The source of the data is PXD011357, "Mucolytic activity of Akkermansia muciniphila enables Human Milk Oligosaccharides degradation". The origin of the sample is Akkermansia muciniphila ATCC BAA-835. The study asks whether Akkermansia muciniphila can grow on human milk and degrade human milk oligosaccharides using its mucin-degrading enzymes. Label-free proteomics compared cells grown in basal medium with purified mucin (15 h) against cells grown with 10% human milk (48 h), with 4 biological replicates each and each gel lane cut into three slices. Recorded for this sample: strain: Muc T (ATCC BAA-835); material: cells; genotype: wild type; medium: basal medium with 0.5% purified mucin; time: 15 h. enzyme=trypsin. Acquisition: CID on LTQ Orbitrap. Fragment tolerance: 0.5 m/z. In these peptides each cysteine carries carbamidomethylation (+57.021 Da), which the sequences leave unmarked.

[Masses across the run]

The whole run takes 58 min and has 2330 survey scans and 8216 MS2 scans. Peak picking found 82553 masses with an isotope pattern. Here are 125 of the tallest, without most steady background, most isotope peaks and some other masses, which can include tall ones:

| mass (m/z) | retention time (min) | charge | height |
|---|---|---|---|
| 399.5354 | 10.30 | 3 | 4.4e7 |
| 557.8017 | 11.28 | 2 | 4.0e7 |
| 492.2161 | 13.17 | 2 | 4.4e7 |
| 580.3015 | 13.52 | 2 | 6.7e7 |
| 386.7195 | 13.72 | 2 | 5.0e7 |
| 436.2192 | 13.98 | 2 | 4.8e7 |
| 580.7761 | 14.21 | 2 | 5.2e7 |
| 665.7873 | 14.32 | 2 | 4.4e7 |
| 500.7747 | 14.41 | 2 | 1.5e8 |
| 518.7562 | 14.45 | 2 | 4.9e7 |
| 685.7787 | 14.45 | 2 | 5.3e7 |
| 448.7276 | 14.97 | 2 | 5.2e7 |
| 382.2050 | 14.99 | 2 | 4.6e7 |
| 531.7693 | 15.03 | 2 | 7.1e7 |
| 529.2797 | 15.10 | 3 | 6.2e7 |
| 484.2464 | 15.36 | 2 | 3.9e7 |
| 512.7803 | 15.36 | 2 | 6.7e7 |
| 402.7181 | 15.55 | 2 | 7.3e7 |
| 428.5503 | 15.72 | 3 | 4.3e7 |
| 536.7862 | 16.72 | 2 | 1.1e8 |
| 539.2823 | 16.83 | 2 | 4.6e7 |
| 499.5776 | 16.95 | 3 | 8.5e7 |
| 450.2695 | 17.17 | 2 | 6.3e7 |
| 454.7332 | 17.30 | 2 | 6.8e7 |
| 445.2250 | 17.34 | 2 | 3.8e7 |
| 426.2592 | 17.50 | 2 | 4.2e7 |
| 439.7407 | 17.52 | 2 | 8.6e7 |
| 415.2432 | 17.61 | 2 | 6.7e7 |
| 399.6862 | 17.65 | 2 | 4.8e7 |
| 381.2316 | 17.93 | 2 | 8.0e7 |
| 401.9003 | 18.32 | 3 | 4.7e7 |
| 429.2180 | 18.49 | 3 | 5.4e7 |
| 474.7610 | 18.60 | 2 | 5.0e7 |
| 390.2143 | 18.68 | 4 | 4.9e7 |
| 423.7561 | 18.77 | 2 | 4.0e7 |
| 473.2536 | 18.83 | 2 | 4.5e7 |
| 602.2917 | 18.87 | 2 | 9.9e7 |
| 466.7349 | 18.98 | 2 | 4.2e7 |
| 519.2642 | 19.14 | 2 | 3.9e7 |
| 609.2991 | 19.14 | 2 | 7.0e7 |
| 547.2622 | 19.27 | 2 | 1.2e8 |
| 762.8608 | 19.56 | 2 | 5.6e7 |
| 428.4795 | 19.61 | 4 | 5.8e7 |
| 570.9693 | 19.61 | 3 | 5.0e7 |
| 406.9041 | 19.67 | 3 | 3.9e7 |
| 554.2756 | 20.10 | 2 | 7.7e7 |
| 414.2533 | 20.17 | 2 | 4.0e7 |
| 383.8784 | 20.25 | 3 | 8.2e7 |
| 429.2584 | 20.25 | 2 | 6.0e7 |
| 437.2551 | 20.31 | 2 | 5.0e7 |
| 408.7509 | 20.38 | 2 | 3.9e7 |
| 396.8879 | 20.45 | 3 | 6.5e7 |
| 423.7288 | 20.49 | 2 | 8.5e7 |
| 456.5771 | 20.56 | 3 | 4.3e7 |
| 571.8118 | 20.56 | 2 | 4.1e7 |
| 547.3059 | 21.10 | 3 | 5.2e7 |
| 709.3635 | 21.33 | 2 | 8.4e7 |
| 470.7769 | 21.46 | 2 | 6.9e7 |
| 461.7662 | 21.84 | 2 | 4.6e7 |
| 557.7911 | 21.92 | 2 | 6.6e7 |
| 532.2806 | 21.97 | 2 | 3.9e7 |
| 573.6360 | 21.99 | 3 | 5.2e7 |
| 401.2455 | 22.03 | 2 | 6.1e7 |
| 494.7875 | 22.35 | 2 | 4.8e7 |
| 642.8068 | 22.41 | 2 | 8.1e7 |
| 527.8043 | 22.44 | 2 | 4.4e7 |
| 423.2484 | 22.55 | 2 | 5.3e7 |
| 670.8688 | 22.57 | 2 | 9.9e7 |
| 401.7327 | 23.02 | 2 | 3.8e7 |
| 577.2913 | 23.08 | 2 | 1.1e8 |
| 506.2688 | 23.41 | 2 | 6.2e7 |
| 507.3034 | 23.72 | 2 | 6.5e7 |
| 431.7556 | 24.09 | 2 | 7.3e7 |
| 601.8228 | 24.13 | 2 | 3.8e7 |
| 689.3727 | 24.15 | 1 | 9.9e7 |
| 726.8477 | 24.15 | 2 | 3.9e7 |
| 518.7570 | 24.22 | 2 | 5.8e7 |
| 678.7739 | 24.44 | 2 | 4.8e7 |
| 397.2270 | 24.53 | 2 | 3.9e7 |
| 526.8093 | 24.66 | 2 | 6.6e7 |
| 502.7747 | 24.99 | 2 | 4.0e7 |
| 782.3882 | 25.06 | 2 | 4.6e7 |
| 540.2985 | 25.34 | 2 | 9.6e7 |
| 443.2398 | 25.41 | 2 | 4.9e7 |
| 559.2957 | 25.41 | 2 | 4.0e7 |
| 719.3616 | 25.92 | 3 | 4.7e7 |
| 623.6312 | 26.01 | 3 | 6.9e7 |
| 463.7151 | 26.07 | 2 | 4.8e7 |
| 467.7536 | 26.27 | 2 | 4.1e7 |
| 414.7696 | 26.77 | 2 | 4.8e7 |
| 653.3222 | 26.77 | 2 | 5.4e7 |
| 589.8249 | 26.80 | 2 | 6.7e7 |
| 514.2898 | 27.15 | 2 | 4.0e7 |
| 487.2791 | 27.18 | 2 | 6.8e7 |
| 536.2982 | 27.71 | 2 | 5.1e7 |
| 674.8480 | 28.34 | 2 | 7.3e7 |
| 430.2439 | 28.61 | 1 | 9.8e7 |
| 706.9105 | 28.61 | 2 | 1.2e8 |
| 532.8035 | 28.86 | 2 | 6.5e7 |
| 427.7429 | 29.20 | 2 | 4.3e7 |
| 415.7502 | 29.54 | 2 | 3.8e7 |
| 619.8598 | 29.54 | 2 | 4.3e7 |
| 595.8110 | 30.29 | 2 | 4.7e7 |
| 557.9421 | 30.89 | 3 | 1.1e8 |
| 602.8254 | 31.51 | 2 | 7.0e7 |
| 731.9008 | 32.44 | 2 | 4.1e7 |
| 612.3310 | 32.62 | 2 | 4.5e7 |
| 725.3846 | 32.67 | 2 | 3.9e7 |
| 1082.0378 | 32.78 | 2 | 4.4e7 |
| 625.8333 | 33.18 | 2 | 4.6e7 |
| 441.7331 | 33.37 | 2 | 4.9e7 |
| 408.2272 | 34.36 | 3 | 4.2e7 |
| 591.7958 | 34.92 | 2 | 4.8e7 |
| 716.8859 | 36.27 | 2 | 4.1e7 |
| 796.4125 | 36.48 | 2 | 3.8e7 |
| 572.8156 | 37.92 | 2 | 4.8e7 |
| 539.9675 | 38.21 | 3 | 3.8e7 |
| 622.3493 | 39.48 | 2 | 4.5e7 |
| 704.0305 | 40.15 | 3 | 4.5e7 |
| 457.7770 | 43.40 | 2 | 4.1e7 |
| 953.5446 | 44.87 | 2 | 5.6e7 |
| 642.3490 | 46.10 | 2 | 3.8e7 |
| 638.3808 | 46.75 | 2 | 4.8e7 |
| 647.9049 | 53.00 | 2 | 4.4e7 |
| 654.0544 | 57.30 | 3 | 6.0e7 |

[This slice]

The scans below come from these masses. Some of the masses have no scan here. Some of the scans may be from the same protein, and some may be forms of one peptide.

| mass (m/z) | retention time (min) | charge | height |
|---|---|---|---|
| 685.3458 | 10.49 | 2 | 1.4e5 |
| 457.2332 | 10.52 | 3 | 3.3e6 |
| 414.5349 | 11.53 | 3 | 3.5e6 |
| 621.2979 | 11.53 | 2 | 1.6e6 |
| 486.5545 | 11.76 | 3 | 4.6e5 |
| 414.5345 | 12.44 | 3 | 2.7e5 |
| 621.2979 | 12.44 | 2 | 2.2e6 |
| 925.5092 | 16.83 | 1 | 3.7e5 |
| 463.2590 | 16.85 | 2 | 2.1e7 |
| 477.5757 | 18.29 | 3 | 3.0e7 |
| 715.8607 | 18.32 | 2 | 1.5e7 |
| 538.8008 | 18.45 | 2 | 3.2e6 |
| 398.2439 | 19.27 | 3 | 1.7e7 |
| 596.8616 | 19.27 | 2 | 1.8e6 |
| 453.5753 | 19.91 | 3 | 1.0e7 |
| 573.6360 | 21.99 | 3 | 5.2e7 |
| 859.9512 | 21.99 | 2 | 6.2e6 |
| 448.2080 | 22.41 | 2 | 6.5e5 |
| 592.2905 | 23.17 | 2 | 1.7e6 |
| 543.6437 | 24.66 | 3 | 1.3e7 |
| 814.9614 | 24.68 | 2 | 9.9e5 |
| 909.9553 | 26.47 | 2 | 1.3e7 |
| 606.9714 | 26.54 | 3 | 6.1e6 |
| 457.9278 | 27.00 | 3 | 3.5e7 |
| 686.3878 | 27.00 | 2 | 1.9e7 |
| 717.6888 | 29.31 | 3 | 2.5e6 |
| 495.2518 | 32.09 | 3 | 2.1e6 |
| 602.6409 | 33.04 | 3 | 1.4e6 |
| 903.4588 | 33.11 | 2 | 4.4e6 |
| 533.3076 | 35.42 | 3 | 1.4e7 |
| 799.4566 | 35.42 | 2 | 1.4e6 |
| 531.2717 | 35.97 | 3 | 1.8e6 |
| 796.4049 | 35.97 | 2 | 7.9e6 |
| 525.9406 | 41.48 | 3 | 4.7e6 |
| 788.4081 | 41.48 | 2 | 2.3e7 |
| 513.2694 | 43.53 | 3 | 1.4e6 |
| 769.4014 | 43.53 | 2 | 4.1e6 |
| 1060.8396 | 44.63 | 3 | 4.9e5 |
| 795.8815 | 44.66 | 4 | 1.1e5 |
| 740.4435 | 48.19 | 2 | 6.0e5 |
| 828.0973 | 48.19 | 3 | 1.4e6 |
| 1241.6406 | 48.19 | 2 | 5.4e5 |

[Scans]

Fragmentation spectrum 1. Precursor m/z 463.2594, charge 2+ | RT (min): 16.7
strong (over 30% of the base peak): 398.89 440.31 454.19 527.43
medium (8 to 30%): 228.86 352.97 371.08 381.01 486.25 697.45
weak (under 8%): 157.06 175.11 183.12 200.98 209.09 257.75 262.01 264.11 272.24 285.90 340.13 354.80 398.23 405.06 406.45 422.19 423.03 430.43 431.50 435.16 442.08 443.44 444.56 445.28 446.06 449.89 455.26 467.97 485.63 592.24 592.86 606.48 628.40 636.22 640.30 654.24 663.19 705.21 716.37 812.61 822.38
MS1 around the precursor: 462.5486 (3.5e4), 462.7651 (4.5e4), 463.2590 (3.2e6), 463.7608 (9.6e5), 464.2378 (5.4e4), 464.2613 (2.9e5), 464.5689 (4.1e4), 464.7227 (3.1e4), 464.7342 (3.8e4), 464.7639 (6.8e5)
Top candidate: LDGISPAPR
Certainty: confident
Protein: Chaperone protein DnaK (dnaK, B2UKV6)
Fragment annotation: b2 at 228.86 | y5(2+) at 264.11 | y2 at 272.24 | b4-H2O at 381.01 | y4-H2O at 422.19 | y4-H2O M+1 at 423.03 | y4 at 440.31 | precursor-H2O(2+) at 454.19 | b5 at 486.25 | y5 at 527.43 | y6 at 640.30 | y7 at 697.45 | y8 at 812.61

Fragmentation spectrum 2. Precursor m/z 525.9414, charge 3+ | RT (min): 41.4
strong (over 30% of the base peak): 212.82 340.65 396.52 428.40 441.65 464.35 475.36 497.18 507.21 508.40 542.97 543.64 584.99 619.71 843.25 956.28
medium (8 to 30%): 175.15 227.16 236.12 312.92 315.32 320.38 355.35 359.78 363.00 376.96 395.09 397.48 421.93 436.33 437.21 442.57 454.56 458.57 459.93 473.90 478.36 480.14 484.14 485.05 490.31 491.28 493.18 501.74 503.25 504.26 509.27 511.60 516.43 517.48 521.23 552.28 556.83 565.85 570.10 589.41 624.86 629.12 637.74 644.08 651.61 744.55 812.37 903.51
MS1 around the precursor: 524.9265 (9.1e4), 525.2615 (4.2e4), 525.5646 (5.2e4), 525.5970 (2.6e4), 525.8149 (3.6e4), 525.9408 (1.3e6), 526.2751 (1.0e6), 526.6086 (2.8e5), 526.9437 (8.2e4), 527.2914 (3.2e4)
Top candidate: TGDIDELVLVGGMTR
Certainty: probable
Protein: Chaperone protein DnaK (dnaK, B2UKV6)
Fragment annotation: y1 at 175.15 | y4 or y9-H2O(2+) at 464.35 | b5-H2O at 484.14 | y5 at 521.23 | b11(2+) at 556.83 | b12(2+) at 584.99 | y12(2+) at 651.61 | b8 at 843.25 | b9 at 956.28

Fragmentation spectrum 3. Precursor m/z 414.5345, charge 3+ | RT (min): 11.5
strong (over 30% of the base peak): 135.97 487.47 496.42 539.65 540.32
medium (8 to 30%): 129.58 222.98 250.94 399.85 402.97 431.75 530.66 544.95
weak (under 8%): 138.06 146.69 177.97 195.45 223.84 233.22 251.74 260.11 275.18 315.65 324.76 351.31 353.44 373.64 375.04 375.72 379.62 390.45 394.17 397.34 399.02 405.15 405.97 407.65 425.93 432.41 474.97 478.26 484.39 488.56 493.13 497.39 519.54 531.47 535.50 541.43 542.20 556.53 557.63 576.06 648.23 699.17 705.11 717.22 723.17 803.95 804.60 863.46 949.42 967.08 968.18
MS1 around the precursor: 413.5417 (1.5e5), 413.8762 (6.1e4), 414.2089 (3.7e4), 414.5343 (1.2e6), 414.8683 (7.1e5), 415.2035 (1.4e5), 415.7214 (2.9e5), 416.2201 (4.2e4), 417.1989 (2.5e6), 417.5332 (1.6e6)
Top candidate: YSELTEEDKK
Certainty: confident
Protein: Chaperone protein DnaK (dnaK, B2UKV6)
Fragment annotation: immonium Y at 135.97 | y2(2+) at 138.06 | a2 at 222.98 | b2 at 250.94 | y2 at 275.18 | y5(2+) at 324.76 | y6(2+) at 375.04 | y7(2+) at 431.75 | b4 at 493.13 | y8(2+) at 496.42 | y9-H2O(2+) at 530.66 | y9(2+) at 539.65 | y5 at 648.23 | b6 at 723.17

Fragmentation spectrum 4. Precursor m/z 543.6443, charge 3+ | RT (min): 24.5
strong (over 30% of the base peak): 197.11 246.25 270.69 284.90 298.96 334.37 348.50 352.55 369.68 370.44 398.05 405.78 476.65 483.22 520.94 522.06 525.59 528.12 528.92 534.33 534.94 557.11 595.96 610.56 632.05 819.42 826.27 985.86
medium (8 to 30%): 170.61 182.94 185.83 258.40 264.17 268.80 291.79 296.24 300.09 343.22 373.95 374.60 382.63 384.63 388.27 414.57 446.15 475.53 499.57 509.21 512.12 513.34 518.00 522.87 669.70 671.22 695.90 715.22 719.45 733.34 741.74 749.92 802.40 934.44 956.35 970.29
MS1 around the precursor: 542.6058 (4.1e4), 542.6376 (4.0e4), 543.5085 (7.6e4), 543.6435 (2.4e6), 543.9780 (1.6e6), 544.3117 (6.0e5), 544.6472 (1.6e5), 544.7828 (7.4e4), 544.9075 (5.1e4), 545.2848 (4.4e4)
Top candidate: TRKPVLDCIAASGLK
Certainty: probable
Protein: Chaperone protein DnaK (dnaK, B2UKV6)
Fragment annotation: b5(2+) at 291.79 | b6(2+) at 348.50 | b7(2+) at 405.78 | y5 at 475.53 | b4 at 483.22 | y8 at 819.42 | y9 at 934.44

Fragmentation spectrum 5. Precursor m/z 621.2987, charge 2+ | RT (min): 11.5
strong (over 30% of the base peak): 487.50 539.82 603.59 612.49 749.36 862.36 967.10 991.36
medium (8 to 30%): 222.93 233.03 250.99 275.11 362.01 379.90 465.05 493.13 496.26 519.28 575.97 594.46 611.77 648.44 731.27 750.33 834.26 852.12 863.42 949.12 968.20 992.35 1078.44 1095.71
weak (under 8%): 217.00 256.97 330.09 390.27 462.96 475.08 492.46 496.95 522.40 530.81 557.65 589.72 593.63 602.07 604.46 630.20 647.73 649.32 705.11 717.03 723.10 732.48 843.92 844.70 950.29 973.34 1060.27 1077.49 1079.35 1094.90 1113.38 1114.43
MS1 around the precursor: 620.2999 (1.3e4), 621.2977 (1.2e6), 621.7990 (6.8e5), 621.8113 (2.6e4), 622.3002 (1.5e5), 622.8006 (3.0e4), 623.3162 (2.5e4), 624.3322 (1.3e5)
Same neutral mass as scan 3, in a different charge state and at about the same time. Recurring here: that scan's b2, b4, b6, y2, y8(2+) and y9(2+).
Top candidate: YSELTEEDKK
Certainty: confident
Protein: Chaperone protein DnaK (dnaK, B2UKV6)
Fragment annotation: a2 at 222.93 | b2-H2O at 233.03 | b2 at 250.99 | y2 at 275.11 | b3-H2O at 362.01 | y3 at 390.27 | a4 at 465.05 | b4-H2O at 475.08 | b4 at 493.13 | y8(2+) at 496.26 | y4 at 519.28 | y9(2+) at 539.82 | precursor-H2O(2+) at 612.49 | y5-H2O at 630.20 | b6 at 723.10 | y6-H2O at 731.27 | y6 at 749.36 | y6 M+1 at 750.33 | b7-H2O at 834.26 | y7 at 862.36 | y7 M+1 at 863.42 | y8-H2O at 973.34 | y8 at 991.36 | y8 M+1 at 992.35 | b9-H2O at 1077.49 | y9 at 1078.44 | y9 M+1 at 1079.35

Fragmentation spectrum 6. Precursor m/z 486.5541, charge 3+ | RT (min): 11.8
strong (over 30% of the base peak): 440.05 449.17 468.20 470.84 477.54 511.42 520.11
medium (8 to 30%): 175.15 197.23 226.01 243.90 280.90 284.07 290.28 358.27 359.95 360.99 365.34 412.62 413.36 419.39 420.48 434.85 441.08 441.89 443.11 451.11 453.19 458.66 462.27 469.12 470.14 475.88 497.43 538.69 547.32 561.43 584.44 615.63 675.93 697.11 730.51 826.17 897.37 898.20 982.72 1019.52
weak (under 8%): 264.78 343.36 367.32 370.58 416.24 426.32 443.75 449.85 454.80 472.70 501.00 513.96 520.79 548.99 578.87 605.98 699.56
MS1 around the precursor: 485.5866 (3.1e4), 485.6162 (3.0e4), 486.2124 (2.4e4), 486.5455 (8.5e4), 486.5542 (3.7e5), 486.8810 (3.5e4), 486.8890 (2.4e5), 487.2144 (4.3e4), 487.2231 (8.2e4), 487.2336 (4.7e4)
Top candidate: unidentified

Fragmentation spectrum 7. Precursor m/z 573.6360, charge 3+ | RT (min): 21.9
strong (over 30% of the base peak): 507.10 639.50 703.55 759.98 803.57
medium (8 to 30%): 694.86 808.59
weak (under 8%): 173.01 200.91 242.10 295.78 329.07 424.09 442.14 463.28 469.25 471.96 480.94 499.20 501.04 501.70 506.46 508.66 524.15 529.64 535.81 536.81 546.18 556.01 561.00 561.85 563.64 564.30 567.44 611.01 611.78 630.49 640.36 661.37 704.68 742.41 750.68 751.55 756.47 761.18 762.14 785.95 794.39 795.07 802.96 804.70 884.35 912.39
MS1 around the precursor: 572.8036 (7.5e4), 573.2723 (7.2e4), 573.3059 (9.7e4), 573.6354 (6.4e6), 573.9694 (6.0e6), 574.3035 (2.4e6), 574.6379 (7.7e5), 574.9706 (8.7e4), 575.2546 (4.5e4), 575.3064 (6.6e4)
Top candidate: ISIQGSSGLSKDEIER
Certainty: confident
Protein: Chaperone protein DnaK (dnaK, B2UKV6)
Fragment annotation: b4 at 442.14 | y14(3+) at 507.10 | y11(2+) at 611.01 | y12-H2O(2+) at 630.49 | y12(2+) at 639.50 | y13(2+) at 703.55 | y14(2+) at 759.98 | y15-H2O(2+) at 794.39 | y15(2+) at 803.57

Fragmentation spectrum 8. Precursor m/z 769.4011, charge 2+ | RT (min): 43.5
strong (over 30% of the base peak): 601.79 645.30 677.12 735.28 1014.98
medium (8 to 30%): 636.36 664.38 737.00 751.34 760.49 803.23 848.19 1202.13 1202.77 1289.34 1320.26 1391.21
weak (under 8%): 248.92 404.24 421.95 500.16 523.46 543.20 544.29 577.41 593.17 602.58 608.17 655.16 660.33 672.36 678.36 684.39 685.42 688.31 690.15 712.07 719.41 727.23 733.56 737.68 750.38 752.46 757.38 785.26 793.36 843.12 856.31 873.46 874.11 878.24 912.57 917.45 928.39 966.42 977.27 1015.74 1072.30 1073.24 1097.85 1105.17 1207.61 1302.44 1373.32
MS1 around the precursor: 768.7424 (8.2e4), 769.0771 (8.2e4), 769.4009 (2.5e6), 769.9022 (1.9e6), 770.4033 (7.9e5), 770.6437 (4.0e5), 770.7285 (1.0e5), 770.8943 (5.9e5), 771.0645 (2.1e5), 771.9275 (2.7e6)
Top candidate: TFSPQEIASM(ox)VLAK
Certainty: confident
Protein: Chaperone protein DnaK (dnaK, B2UKV6)
Fragment annotation: b2 at 248.92 | b5-H2O at 543.20 | y11(2+) at 601.79 | y12-H2O(2+) at 636.36 | y12(2+) at 645.30 | y6 at 664.38 | b6 at 690.15 | y7 at 735.28 | precursor-H2O(2+) at 760.49 | b7-H2O at 785.26 | b7 at 803.23 | y8 at 848.19 | b8-H2O at 856.31 | b8 at 874.11 | y9 at 977.27 | y12 at 1289.34 | b12-H2O at 1302.44 | b12 at 1320.26 | b13 at 1391.21

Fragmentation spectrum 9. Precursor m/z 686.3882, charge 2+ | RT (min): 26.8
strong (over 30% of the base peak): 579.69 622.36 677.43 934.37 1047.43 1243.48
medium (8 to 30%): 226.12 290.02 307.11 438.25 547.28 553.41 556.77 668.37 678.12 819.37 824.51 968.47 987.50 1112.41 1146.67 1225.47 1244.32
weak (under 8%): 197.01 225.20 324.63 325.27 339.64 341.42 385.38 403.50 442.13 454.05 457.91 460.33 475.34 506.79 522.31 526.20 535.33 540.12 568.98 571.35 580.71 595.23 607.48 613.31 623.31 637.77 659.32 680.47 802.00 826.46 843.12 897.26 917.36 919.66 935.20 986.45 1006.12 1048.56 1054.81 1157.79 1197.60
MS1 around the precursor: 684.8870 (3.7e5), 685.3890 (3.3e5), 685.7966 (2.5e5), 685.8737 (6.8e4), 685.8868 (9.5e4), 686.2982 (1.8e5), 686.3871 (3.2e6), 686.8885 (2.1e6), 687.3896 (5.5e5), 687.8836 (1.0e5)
Compared with scan 4, the neutral mass is about 257.15 Da lighter. Shared peaks include scan 4's y5, y8 and y9. Shifted by that mass: that scan's b4 to 226.12 (b2 here).
Top candidate: KPVLDCIAASGLK
Certainty: confident
Protein: Chaperone protein DnaK (dnaK, B2UKV6)
Fragment annotation: b2 at 226.12 | b3-H2O at 307.11 | b3 at 325.27 | b4 at 438.25 | y5 at 475.34 | b5-H2O at 535.33 | b5 at 553.41 | b11(2+) at 556.77 | y12(2+) at 622.36 | y7 at 659.32 | precursor-H2O(2+) at 677.43 | precursor-NH3(2+) at 678.12 | y8 at 819.37 | b7 at 826.46 | y9-NH3 at 917.36 | y9 at 934.37 | y9 M+1 at 935.20 | b9 at 968.47 | y10 at 1047.43 | y10 M+1 at 1048.56 | b11 at 1112.41 | y11 at 1146.67 | a12 at 1197.60 | b12 at 1225.47 | y12 at 1243.48 | y12 M+1 at 1244.32

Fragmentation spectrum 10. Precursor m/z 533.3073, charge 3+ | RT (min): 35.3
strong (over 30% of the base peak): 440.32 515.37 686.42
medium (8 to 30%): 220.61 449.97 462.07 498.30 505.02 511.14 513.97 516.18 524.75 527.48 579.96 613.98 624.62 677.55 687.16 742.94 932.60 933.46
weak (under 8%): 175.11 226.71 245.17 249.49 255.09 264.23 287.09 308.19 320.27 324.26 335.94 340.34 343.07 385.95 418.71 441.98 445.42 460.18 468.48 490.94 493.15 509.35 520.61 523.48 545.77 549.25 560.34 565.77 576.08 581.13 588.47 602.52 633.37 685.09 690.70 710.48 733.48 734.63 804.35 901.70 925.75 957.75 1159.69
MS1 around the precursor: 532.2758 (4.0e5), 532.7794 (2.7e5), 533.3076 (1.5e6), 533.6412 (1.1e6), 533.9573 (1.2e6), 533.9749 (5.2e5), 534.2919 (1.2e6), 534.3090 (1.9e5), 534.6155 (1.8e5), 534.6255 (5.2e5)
Top candidate: LLGNFKLDGISPAPR
Certainty: confident
Protein: Chaperone protein DnaK (dnaK, B2UKV6)
Fragment annotation: y1 at 175.11 | y4(2+) at 220.61 | y4 at 440.32 | y5-H2O at 509.35 | b11(2+) at 579.96 | y13-H2O(2+) at 677.55 | y13(2+) at 686.42 | y14(2+) at 742.94 | b8 at 901.70

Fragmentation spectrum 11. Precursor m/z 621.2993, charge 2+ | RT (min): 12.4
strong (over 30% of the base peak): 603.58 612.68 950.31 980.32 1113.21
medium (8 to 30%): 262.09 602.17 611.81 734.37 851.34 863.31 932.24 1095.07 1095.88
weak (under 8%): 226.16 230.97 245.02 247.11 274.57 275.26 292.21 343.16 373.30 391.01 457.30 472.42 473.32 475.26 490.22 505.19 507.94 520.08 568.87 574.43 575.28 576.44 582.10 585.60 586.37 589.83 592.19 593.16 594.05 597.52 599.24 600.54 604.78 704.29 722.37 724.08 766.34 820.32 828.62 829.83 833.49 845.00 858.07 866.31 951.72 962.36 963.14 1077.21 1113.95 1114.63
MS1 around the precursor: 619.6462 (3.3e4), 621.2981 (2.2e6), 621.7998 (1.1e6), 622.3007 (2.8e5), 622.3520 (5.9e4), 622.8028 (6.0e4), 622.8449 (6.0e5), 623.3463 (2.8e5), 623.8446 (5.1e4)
Top candidate: KYSELTEEDK
Certainty: confident
Protein: Chaperone protein DnaK (dnaK, B2UKV6)
Fragment annotation: y2 at 262.09 | b2 at 292.21 | y3 at 391.01 | b4-H2O at 490.22 | y4 at 520.08 | precursor-H2O(2+) at 612.68 | b6-H2O at 704.29 | b6 at 722.37 | y6 at 734.37 | b7 at 851.34 | y7 at 863.31 | y8-H2O at 932.24 | y8 at 950.31 | b8-H2O at 962.36 | b8 at 980.32 | y9 at 1113.21

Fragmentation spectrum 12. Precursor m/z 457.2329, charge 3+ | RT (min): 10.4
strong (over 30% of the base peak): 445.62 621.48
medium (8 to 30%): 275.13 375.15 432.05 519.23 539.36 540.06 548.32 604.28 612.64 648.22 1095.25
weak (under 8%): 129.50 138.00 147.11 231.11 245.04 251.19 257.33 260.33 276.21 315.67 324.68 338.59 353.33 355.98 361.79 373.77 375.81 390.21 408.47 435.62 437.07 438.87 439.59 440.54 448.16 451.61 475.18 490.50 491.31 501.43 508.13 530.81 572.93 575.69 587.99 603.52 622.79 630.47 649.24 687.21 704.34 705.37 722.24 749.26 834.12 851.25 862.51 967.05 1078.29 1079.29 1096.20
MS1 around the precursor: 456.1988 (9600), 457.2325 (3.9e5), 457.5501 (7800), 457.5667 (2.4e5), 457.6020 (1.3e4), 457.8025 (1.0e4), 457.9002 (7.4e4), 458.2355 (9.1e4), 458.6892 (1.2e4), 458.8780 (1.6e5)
Against scan 11, the neutral mass is about 128.09 Da heavier. The peaks in common include scan 11's b6 and b7. Shifted by that mass: scan 11's y2 to 390.21 (y3 here), y3 to 519.23 (y4 here), y4 to 648.22 (y5 here).
Top candidate: KYSELTEEDKK
Certainty: confident
Protein: Chaperone protein DnaK (dnaK, B2UKV6)
Fragment annotation: y2 at 275.13 | y5(2+) at 324.68 | b6(2+) at 361.79 | y6(2+) at 375.15 | y3 at 390.21 | y7(2+) at 432.05 | b4 at 508.13 | y4 at 519.23 | b9-H2O(2+) at 539.36 | y9(2+) at 540.06 | b9(2+) at 548.32 | y10(2+) at 621.48 | y5 at 648.22 | y5 M+1 at 649.24 | b6 at 722.24 | y6 at 749.26 | b7 at 851.25 | b9 at 1095.25 | b9 M+1 at 1096.20

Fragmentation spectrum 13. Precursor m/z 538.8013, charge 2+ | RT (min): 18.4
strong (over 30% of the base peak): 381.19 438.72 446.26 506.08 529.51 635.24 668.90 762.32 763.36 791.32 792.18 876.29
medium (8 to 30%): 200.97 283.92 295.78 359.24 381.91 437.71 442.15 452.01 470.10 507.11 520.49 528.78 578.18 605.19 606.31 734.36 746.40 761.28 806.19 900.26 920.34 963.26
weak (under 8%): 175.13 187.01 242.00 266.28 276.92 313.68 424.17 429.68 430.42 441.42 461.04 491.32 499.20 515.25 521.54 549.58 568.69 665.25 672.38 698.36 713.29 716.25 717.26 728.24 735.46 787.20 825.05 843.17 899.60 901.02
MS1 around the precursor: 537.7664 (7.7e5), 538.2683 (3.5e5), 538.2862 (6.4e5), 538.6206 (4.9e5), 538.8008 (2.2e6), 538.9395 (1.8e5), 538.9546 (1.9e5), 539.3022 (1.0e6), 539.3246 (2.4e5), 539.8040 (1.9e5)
Top candidate: ISIQGSSGLSK
Certainty: confident
Protein: Chaperone protein DnaK (dnaK, B2UKV6)
Fragment annotation: b2 at 200.97 | b4-H2O at 424.17 | y9(2+) at 438.72 | b4 at 442.15 | y5 at 491.32 | b5 at 499.20 | precursor-H2O(2+) at 529.51 | y6 at 578.18 | y7 at 635.24 | b8-NH3 at 713.29 | y8 at 763.36 | b9 at 843.17 | y9 at 876.29 | y10 at 963.26

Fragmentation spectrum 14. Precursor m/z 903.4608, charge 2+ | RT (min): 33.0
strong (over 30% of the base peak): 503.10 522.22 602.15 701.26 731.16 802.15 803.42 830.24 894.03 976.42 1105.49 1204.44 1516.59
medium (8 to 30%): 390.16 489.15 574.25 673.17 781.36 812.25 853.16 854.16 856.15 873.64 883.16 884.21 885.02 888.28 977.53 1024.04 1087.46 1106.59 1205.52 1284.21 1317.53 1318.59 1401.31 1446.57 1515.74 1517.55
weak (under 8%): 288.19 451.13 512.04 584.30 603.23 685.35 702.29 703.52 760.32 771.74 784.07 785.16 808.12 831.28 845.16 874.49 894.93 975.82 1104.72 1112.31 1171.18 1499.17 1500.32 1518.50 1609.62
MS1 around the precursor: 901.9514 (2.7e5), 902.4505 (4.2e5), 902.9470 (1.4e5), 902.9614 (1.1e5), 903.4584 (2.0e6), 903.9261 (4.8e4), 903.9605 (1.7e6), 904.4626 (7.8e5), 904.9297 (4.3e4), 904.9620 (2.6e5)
Top candidate: VPYEIVEAPNGDAYIR
Certainty: confident
Protein: Chaperone protein DnaK (dnaK, B2UKV6)
Fragment annotation: y2 at 288.19 | y3 at 451.13 | b4 at 489.15 | y4 at 522.22 | a5 at 574.25 | b5-H2O at 584.30 | b5 at 602.15 | b5 M+1 at 603.23 | a6 at 673.17 | b6 at 701.26 | b6 M+1 at 702.29 | b7-H2O at 812.25 | b7 at 830.24 | b7 M+1 at 831.28 | y15(2+) at 854.16 | y8-NH3 at 888.28 | precursor-H2O(2+) at 894.03 | y9 at 976.42 | y9 M+1 at 977.53 | y10-H2O at 1087.46 | y10 at 1105.49 | y10 M+1 at 1106.59 | b10 at 1112.31 | y11 at 1204.44 | y11 M+1 at 1205.52 | y12 at 1317.53 | y12 M+1 at 1318.59 | y13 at 1446.57 | y14 at 1609.62

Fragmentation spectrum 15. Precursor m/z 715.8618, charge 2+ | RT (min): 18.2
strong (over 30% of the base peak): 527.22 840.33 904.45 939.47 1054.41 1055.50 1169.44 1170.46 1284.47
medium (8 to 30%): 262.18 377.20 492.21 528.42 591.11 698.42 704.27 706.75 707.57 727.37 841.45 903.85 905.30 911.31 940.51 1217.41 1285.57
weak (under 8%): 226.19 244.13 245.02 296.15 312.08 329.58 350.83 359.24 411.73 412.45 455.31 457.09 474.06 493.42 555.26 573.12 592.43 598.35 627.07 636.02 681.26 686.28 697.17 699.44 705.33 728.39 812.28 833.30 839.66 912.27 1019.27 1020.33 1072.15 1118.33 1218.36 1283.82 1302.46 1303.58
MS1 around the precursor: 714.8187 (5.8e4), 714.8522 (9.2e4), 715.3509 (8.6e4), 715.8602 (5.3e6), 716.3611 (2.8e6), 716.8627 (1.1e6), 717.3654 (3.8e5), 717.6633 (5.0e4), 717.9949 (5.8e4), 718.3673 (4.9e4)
Top candidate: GRVVDAEIVDDDK
Certainty: confident
Protein: Chaperone protein DnaK (dnaK, B2UKV6)
Fragment annotation: y2-H2O at 244.13 | y2-NH3 at 245.02 | y2 at 262.18 | b3-NH3 at 296.15 | y3 at 377.20 | y4-H2O at 474.06 | y4 at 492.21 | b5 at 527.22 | y5-H2O at 573.12 | y5 at 591.11 | b6 at 598.35 | y6-H2O at 686.28 | y6 at 704.27 | y6 M+1 at 705.33 | precursor-H2O(2+) at 706.75 | b7 at 727.37 | b7 M+1 at 728.39 | y7 at 833.30 | b8 at 840.33 | b8 M+1 at 841.45 | y8 at 904.45 | y8 M+1 at 905.30 | b9 at 939.47 | b9 M+1 at 940.51 | y9 at 1019.27 | y9 M+1 at 1020.33 | b10 at 1054.41 | b10 M+1 at 1055.50 | y10 at 1118.33 | b11 at 1169.44 | b11 M+1 at 1170.46 | y11 at 1217.41 | y11 M+1 at 1218.36 | b12 at 1284.47 | b12 M+1 at 1285.57

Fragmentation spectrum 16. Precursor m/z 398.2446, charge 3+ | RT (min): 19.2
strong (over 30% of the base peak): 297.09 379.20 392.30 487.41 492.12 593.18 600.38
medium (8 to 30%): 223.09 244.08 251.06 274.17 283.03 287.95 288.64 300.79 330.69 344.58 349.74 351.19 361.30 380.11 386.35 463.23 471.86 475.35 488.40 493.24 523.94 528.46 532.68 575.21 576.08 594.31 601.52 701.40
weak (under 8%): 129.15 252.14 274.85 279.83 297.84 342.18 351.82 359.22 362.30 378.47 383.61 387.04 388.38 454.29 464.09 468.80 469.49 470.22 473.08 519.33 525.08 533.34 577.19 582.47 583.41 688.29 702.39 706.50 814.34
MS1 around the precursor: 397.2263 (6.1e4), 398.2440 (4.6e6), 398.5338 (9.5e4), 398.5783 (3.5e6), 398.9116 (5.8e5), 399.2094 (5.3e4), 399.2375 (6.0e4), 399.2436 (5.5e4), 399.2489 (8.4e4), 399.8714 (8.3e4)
Top candidate: HIQLTLSRPK
Certainty: confident
Protein: Chaperone protein DnaK (dnaK, B2UKV6)
Fragment annotation: y1-H2O at 129.15 | a2 at 223.09 | y2 at 244.08 | b2 at 251.06 | b5(2+) at 297.09 | y5(2+) at 300.79 | b9(3+) at 349.74 | y6(2+) or a3 at 351.19 | b3 at 379.20 | b3 M+1 at 380.11 | precursor-H2O(3+) at 392.30 | y4-NH3 at 470.22 | y8(2+) at 471.86 | b8(2+) or b4-NH3 at 475.35 | y4 at 487.41 | y4 M+1 at 488.40 | b4 at 492.12 | b4 M+1 at 493.24 | b9(2+) at 523.94 | y9(2+) at 528.46 | b5 at 593.18 | b5 M+1 at 594.31 | y5 at 600.38 | y5 M+1 at 601.52 | y6 at 701.40 | y6 M+1 at 702.39 | b6 at 706.50 | y7 at 814.34

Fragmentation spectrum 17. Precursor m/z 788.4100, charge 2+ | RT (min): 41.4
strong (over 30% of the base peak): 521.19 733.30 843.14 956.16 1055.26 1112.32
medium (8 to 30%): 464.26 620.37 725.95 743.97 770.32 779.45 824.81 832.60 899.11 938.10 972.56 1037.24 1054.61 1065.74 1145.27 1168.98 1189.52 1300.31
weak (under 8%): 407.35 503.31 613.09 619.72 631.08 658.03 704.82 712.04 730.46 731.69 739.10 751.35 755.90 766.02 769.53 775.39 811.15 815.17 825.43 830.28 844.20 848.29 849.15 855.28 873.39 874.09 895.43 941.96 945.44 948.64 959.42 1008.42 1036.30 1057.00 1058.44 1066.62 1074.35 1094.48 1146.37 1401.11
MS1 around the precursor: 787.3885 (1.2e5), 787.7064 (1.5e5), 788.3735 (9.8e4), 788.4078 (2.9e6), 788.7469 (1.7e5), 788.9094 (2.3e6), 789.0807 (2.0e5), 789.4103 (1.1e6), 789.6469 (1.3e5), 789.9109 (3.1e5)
Same neutral mass as scan 2, in a different charge state and at about the same time. Recurring here: scan 2's b8, b9 and y5.
Top candidate: TGDIDELVLVGGMTR
Certainty: confident
Protein: Chaperone protein DnaK (dnaK, B2UKV6)
Fragment annotation: y4 or y9-H2O(2+) at 464.26 | y5 at 521.19 | b6-H2O at 613.09 | y6 at 620.37 | b6 at 631.08 | y7 at 733.30 | b7 at 743.97 | precursor-H2O(2+) at 779.45 | b8 at 843.14 | b8 M+1 at 844.20 | y9 at 945.44 | b9 at 956.16 | b10-H2O at 1037.24 | b10 at 1055.26 | y10 at 1074.35 | b11-H2O at 1094.48 | b11 at 1112.32 | y11 at 1189.52 | b13 at 1300.31

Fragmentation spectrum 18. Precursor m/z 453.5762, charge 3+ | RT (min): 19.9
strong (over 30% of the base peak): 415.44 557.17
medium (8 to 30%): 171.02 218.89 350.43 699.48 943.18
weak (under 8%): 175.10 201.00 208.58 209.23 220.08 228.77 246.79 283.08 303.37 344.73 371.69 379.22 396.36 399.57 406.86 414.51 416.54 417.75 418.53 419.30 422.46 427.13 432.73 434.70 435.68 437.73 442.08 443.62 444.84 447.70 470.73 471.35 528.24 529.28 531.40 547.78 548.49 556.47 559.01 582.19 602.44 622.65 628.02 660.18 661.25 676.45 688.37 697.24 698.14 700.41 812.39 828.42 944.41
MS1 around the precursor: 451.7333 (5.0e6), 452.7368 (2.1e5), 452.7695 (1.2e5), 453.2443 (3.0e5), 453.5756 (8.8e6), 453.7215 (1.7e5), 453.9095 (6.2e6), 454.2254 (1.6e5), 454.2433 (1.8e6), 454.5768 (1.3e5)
Top candidate: DMGDKLPADLKR
Certainty: possible
Other possibilities: DMGDKIPADLKR (possible)
Protein: Chaperone protein DnaK (dnaK, B2UKV6)
Fragment annotation (first sequence): y1 at 175.10 | a2 at 218.89 | y2 at 303.37 | y6(2+) at 350.43 | y7(2+) at 406.86 | y4 at 531.40 | y10(2+) at 557.17 | y11(2+) at 622.65 | b6 at 660.18 | b6 M+1 at 661.25 | y6 at 699.48 | y6 M+1 at 700.41 | b9 at 943.18

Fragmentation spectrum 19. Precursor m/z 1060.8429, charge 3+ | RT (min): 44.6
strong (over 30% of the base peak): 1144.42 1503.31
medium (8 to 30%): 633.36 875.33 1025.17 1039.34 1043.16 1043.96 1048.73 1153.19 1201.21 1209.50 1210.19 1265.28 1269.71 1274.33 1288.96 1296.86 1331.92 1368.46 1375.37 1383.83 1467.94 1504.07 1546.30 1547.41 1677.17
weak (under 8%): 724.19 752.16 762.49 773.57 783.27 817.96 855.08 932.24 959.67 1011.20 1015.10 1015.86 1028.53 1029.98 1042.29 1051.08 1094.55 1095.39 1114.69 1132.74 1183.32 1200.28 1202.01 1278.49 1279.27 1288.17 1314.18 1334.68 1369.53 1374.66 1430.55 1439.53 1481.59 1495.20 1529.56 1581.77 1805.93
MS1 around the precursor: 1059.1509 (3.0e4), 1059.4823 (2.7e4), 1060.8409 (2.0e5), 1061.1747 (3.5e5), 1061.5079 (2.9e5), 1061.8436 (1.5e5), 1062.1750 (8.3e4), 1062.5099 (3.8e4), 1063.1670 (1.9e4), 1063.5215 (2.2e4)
Top candidate: ILGIDLGTTNSCMAVMEGGQGTVLENSEGAR
Certainty: probable
Protein: Chaperone protein DnaK (dnaK, B2UKV6)
Fragment annotation: y6 at 633.36 | b8 at 783.27 | y16(2+) at 817.96 | y8 at 875.33 | b20(2+) at 1025.17 | y20-H2O(2+) at 1039.34 | y20(2+) at 1048.73 | b23-H2O(2+) at 1144.42 | b24-H2O(2+) at 1201.21 | b24(2+) at 1210.19 | y25-H2O(2+) at 1269.71 | b25(2+) at 1274.33 | y25(2+) at 1278.49 | b26(2+) at 1331.92 | y14 at 1374.66 | b27(2+) at 1375.37 | b28(2+) at 1439.53 | b29(2+) at 1467.94 | b30(2+) or y15 at 1503.31

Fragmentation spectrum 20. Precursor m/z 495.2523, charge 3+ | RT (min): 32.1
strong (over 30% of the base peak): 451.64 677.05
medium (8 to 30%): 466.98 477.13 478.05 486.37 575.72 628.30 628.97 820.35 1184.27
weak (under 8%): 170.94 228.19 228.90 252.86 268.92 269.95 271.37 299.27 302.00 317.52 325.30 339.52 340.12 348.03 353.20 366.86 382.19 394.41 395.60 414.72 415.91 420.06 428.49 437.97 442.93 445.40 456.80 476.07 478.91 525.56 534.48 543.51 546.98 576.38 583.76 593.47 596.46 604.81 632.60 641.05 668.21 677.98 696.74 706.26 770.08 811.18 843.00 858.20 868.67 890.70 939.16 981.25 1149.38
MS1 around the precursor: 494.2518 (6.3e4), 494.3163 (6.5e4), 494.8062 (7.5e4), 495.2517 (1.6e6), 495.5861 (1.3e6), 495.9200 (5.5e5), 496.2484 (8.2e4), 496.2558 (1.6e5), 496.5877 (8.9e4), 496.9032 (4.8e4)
Top candidate: MPAVQEMAHTLAGK
Certainty: confident
Protein: Chaperone protein DnaK (dnaK, B2UKV6)
Fragment annotation: y8(2+) at 414.72 | y13(3+) at 451.64 | y10(2+) at 543.51 | y12(2+) or a6 at 628.30 | b12(2+) at 641.05 | y13(2+) at 677.05

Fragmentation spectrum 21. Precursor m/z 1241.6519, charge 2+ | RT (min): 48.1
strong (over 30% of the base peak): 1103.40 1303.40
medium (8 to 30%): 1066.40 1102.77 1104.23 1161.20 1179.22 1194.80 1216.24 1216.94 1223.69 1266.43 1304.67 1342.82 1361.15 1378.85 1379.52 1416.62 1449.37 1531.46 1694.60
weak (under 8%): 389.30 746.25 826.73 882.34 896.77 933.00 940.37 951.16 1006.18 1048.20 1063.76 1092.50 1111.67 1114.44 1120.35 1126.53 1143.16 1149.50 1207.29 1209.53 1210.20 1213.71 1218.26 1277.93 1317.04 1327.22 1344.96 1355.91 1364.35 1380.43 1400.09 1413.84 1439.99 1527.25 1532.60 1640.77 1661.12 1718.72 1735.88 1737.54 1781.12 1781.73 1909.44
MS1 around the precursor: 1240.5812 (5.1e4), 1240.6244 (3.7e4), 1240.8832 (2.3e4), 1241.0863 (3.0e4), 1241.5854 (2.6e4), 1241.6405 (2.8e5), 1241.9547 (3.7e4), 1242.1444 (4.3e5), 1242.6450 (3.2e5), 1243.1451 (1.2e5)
Top candidate: IALSSTQSYDISLPFITADASGPK
Certainty: probable
Protein: Chaperone protein DnaK (dnaK, B2UKV6)
Fragment annotation: y8 at 746.25 | b9 at 951.16 | b10-H2O at 1048.20 | b10 at 1066.40 | y11 at 1103.40 | y11 M+1 at 1104.23 | y22(2+) at 1149.50 | b11-H2O at 1161.20 | b11 at 1179.22 | y12 at 1216.24 | b12 at 1266.43 | y13 at 1303.40 | b13 at 1379.52 | b13 M+1 at 1380.43 | y14 at 1416.62 | y15 at 1531.46 | y15 M+1 at 1532.60 | y16 at 1694.60 | b16-H2O at 1718.72 | y17 at 1781.73

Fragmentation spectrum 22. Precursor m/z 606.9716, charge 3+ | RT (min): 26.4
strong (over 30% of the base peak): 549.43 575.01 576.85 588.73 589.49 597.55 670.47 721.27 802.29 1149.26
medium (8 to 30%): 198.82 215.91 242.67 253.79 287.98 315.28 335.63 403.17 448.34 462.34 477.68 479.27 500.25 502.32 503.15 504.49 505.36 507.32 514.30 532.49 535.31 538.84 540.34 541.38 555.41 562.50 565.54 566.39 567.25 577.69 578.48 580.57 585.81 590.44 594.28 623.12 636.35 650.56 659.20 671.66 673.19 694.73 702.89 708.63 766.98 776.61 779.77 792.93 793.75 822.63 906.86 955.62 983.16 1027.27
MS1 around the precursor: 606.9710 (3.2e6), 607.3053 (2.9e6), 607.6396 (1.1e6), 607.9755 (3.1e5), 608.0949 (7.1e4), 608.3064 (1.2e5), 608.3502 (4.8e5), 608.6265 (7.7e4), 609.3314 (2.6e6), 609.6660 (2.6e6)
Top candidate: SQVFSTAADNQPAVDIR
Certainty: confident
Protein: Chaperone protein DnaK (dnaK, B2UKV6)
Fragment annotation: b2 at 215.91 | b3 at 315.28 | y3 at 403.17 | b4 at 462.34 | y4 at 502.32 | y9(2+) at 514.30 | b5 or y10(2+) at 549.43 | y5-H2O at 555.41 | b11(2+) at 575.01 | y6 at 670.47 | y6 M+1 at 671.66 | b7 at 721.27 | y15(2+) at 802.29

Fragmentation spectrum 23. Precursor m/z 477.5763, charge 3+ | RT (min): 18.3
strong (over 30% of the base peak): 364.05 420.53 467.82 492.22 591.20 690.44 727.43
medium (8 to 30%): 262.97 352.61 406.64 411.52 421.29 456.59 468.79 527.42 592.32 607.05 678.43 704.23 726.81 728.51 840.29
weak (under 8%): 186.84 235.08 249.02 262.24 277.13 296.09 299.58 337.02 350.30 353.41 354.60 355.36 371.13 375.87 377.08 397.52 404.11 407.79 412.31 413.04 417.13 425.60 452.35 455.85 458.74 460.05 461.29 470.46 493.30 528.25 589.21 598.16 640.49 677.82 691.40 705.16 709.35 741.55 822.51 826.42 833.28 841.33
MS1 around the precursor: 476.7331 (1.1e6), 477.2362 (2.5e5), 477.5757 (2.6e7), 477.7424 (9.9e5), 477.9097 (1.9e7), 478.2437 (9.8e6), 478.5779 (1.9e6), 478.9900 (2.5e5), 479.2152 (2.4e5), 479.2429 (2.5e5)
Same neutral mass as scan 15, at another charge and at about the same time. Recurring here: that scan's b6, b7, b8, y3, y4, y5, y6 and y7.
Top candidate: GRVVDAEIVDDDK
Certainty: confident
Protein: Chaperone protein DnaK (dnaK, B2UKV6)
Fragment annotation: y6(2+) at 352.61 | b7(2+) at 364.05 | y3 at 377.08 | y7(2+) at 417.13 | b8(2+) at 420.53 | y4 at 492.22 | y4 M+1 at 493.30 | b5 at 527.42 | y5 at 591.20 | y5 M+1 at 592.32 | b6 at 598.16 | y12-H2O(2+) at 678.43 | y6 at 704.23 | y6 M+1 at 705.16 | b7 at 727.43 | b7 M+1 at 728.51 | y7 at 833.28 | b8 at 840.29 | b8 M+1 at 841.33

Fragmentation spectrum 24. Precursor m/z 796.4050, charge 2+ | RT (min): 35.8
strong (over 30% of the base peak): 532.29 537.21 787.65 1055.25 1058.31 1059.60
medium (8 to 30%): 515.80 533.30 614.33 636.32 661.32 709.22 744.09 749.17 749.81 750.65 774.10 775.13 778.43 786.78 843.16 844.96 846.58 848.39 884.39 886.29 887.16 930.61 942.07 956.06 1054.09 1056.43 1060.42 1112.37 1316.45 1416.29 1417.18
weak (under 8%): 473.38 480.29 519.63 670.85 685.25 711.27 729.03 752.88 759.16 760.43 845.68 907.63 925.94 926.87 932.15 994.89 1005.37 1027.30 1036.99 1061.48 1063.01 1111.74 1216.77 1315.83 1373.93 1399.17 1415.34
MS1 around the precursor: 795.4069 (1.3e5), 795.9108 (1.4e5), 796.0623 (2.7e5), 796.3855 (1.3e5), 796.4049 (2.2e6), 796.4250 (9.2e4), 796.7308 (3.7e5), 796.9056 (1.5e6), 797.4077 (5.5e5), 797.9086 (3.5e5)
Compared with scan 17, this peptide measures about 15.99 Da heavier. Shared peaks include scan 17's b7, b8, b9, b10 and b11. Moved by the same mass: scan 17's b13 to 1316.45, y5 to 537.21, y6 to 636.32, y7 to 749.17.
Top candidate: TGDIDELVLVGGM(ox)TR
Certainty: probable
Protein: Chaperone protein DnaK (dnaK, B2UKV6)
Fragment annotation: y5 at 537.21 | y6 at 636.32 | b7 at 744.09 | y7 at 749.17 | precursor-H2O(2+) at 787.65 | b8 at 843.16 | y8 at 848.39 | b9 at 956.06 | a10 at 1027.30 | b10 at 1055.25 | b10 M+1 at 1056.43 | b11 at 1112.37 | b13 at 1316.45

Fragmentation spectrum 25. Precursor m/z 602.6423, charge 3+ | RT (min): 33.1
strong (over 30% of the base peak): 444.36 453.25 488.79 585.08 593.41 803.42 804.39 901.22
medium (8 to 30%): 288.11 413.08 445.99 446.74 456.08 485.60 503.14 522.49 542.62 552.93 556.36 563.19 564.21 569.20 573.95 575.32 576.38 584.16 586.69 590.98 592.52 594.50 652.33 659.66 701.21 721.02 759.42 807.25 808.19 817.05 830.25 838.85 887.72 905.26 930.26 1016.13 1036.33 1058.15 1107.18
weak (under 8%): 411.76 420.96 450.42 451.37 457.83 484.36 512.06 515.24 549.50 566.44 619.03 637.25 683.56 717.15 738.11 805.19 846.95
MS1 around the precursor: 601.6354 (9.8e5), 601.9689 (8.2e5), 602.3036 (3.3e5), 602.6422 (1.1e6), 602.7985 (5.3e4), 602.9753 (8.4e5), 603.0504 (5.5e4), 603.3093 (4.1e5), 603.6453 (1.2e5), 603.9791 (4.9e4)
The same neutral mass as scan 14, in a different charge state and at about the same time. Shared peaks include that scan's b6, b7 and y2.
Top candidate: VPYEIVEAPNGDAYIR
Certainty: confident
Protein: Chaperone protein DnaK (dnaK, B2UKV6)
Fragment annotation: y2 at 288.11 | y8(2+) at 453.25 | y9(2+) at 488.79 | b5-H2O at 584.16 | b11(2+) at 585.08 | y5-H2O at 619.03 | y5 at 637.25 | y12(2+) at 659.66 | b6 at 701.21 | b15-H2O(2+) at 807.25 | b7 at 830.25 | b8 at 901.22 | y8 at 905.26

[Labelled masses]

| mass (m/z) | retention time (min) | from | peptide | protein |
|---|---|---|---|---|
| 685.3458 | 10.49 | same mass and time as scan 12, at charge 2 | KYSELTEEDKK | dnaK |
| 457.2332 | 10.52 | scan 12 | KYSELTEEDKK | dnaK |
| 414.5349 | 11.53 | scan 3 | YSELTEEDKK | dnaK |
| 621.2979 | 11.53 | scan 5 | YSELTEEDKK | dnaK |
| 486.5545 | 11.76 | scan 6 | unknown | - |
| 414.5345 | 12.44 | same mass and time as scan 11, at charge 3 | KYSELTEEDK | dnaK |
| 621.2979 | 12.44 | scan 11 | KYSELTEEDK | dnaK |
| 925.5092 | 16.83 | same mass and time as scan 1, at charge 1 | LDGISPAPR | dnaK |
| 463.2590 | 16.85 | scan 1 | LDGISPAPR | dnaK |
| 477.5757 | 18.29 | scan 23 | GRVVDAEIVDDDK | dnaK |
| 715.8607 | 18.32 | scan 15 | GRVVDAEIVDDDK | dnaK |
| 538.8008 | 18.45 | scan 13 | ISIQGSSGLSK | dnaK |
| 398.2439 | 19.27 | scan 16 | HIQLTLSRPK | dnaK |
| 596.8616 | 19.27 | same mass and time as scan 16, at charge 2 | HIQLTLSRPK | dnaK |
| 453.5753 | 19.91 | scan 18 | DMGDKLPADLKR (I or L uncertain) | dnaK |
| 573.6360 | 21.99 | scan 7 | ISIQGSSGLSKDEIER | dnaK |
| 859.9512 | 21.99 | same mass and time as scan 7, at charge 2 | ISIQGSSGLSKDEIER | dnaK |
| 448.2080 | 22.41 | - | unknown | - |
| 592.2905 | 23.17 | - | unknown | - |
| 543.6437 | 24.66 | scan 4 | TRKPVLDCIAASGLK | dnaK |
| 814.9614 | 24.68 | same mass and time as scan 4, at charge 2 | TRKPVLDCIAASGLK | dnaK |
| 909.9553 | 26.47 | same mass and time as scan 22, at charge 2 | SQVFSTAADNQPAVDIR | dnaK |
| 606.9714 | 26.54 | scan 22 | SQVFSTAADNQPAVDIR | dnaK |
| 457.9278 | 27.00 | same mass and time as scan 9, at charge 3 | KPVLDCIAASGLK | dnaK |
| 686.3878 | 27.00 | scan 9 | KPVLDCIAASGLK | dnaK |
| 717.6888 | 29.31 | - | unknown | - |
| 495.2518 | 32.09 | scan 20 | MPAVQEMAHTLAGK | dnaK |
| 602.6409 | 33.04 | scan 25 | VPYEIVEAPNGDAYIR | dnaK |
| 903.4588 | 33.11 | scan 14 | VPYEIVEAPNGDAYIR | dnaK |
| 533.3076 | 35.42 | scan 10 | LLGNFKLDGISPAPR | dnaK |
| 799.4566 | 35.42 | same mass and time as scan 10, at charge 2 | LLGNFKLDGISPAPR | dnaK |
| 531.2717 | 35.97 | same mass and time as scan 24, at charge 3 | TGDIDELVLVGGM(ox)TR | dnaK |
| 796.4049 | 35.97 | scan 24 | TGDIDELVLVGGM(ox)TR | dnaK |
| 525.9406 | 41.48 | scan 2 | TGDIDELVLVGGMTR | dnaK |
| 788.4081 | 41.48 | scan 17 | TGDIDELVLVGGMTR | dnaK |
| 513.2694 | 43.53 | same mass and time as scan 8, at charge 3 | TFSPQEIASM(ox)VLAK | dnaK |
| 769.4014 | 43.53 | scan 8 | TFSPQEIASM(ox)VLAK | dnaK |
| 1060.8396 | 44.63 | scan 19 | ILGIDLGTTNSCMAVMEGGQGTVLENSEGAR | dnaK |
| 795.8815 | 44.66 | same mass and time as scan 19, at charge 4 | ILGIDLGTTNSCMAVMEGGQGTVLENSEGAR | dnaK |
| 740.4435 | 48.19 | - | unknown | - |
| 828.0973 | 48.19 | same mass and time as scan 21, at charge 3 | IALSSTQSYDISLPFITADASGPK | dnaK |
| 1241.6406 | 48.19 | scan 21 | IALSSTQSYDISLPFITADASGPK | dnaK |

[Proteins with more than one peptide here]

- Scans 1, 2, 3, 4, 5, 7, 8, 9, 10, 11, 12, 13, 14, 15, 16, 17, 18, 19, 20, 21, 22, 23, 24 and 25: 19 peptides of Chaperone protein DnaK (dnaK, B2UKV6). These scans cover residues 4-34, 76-102, 111-124, 268-301, 313-356, 420-436, 450-464, 496-511, 549-560 and 630-642 of its 642 residues.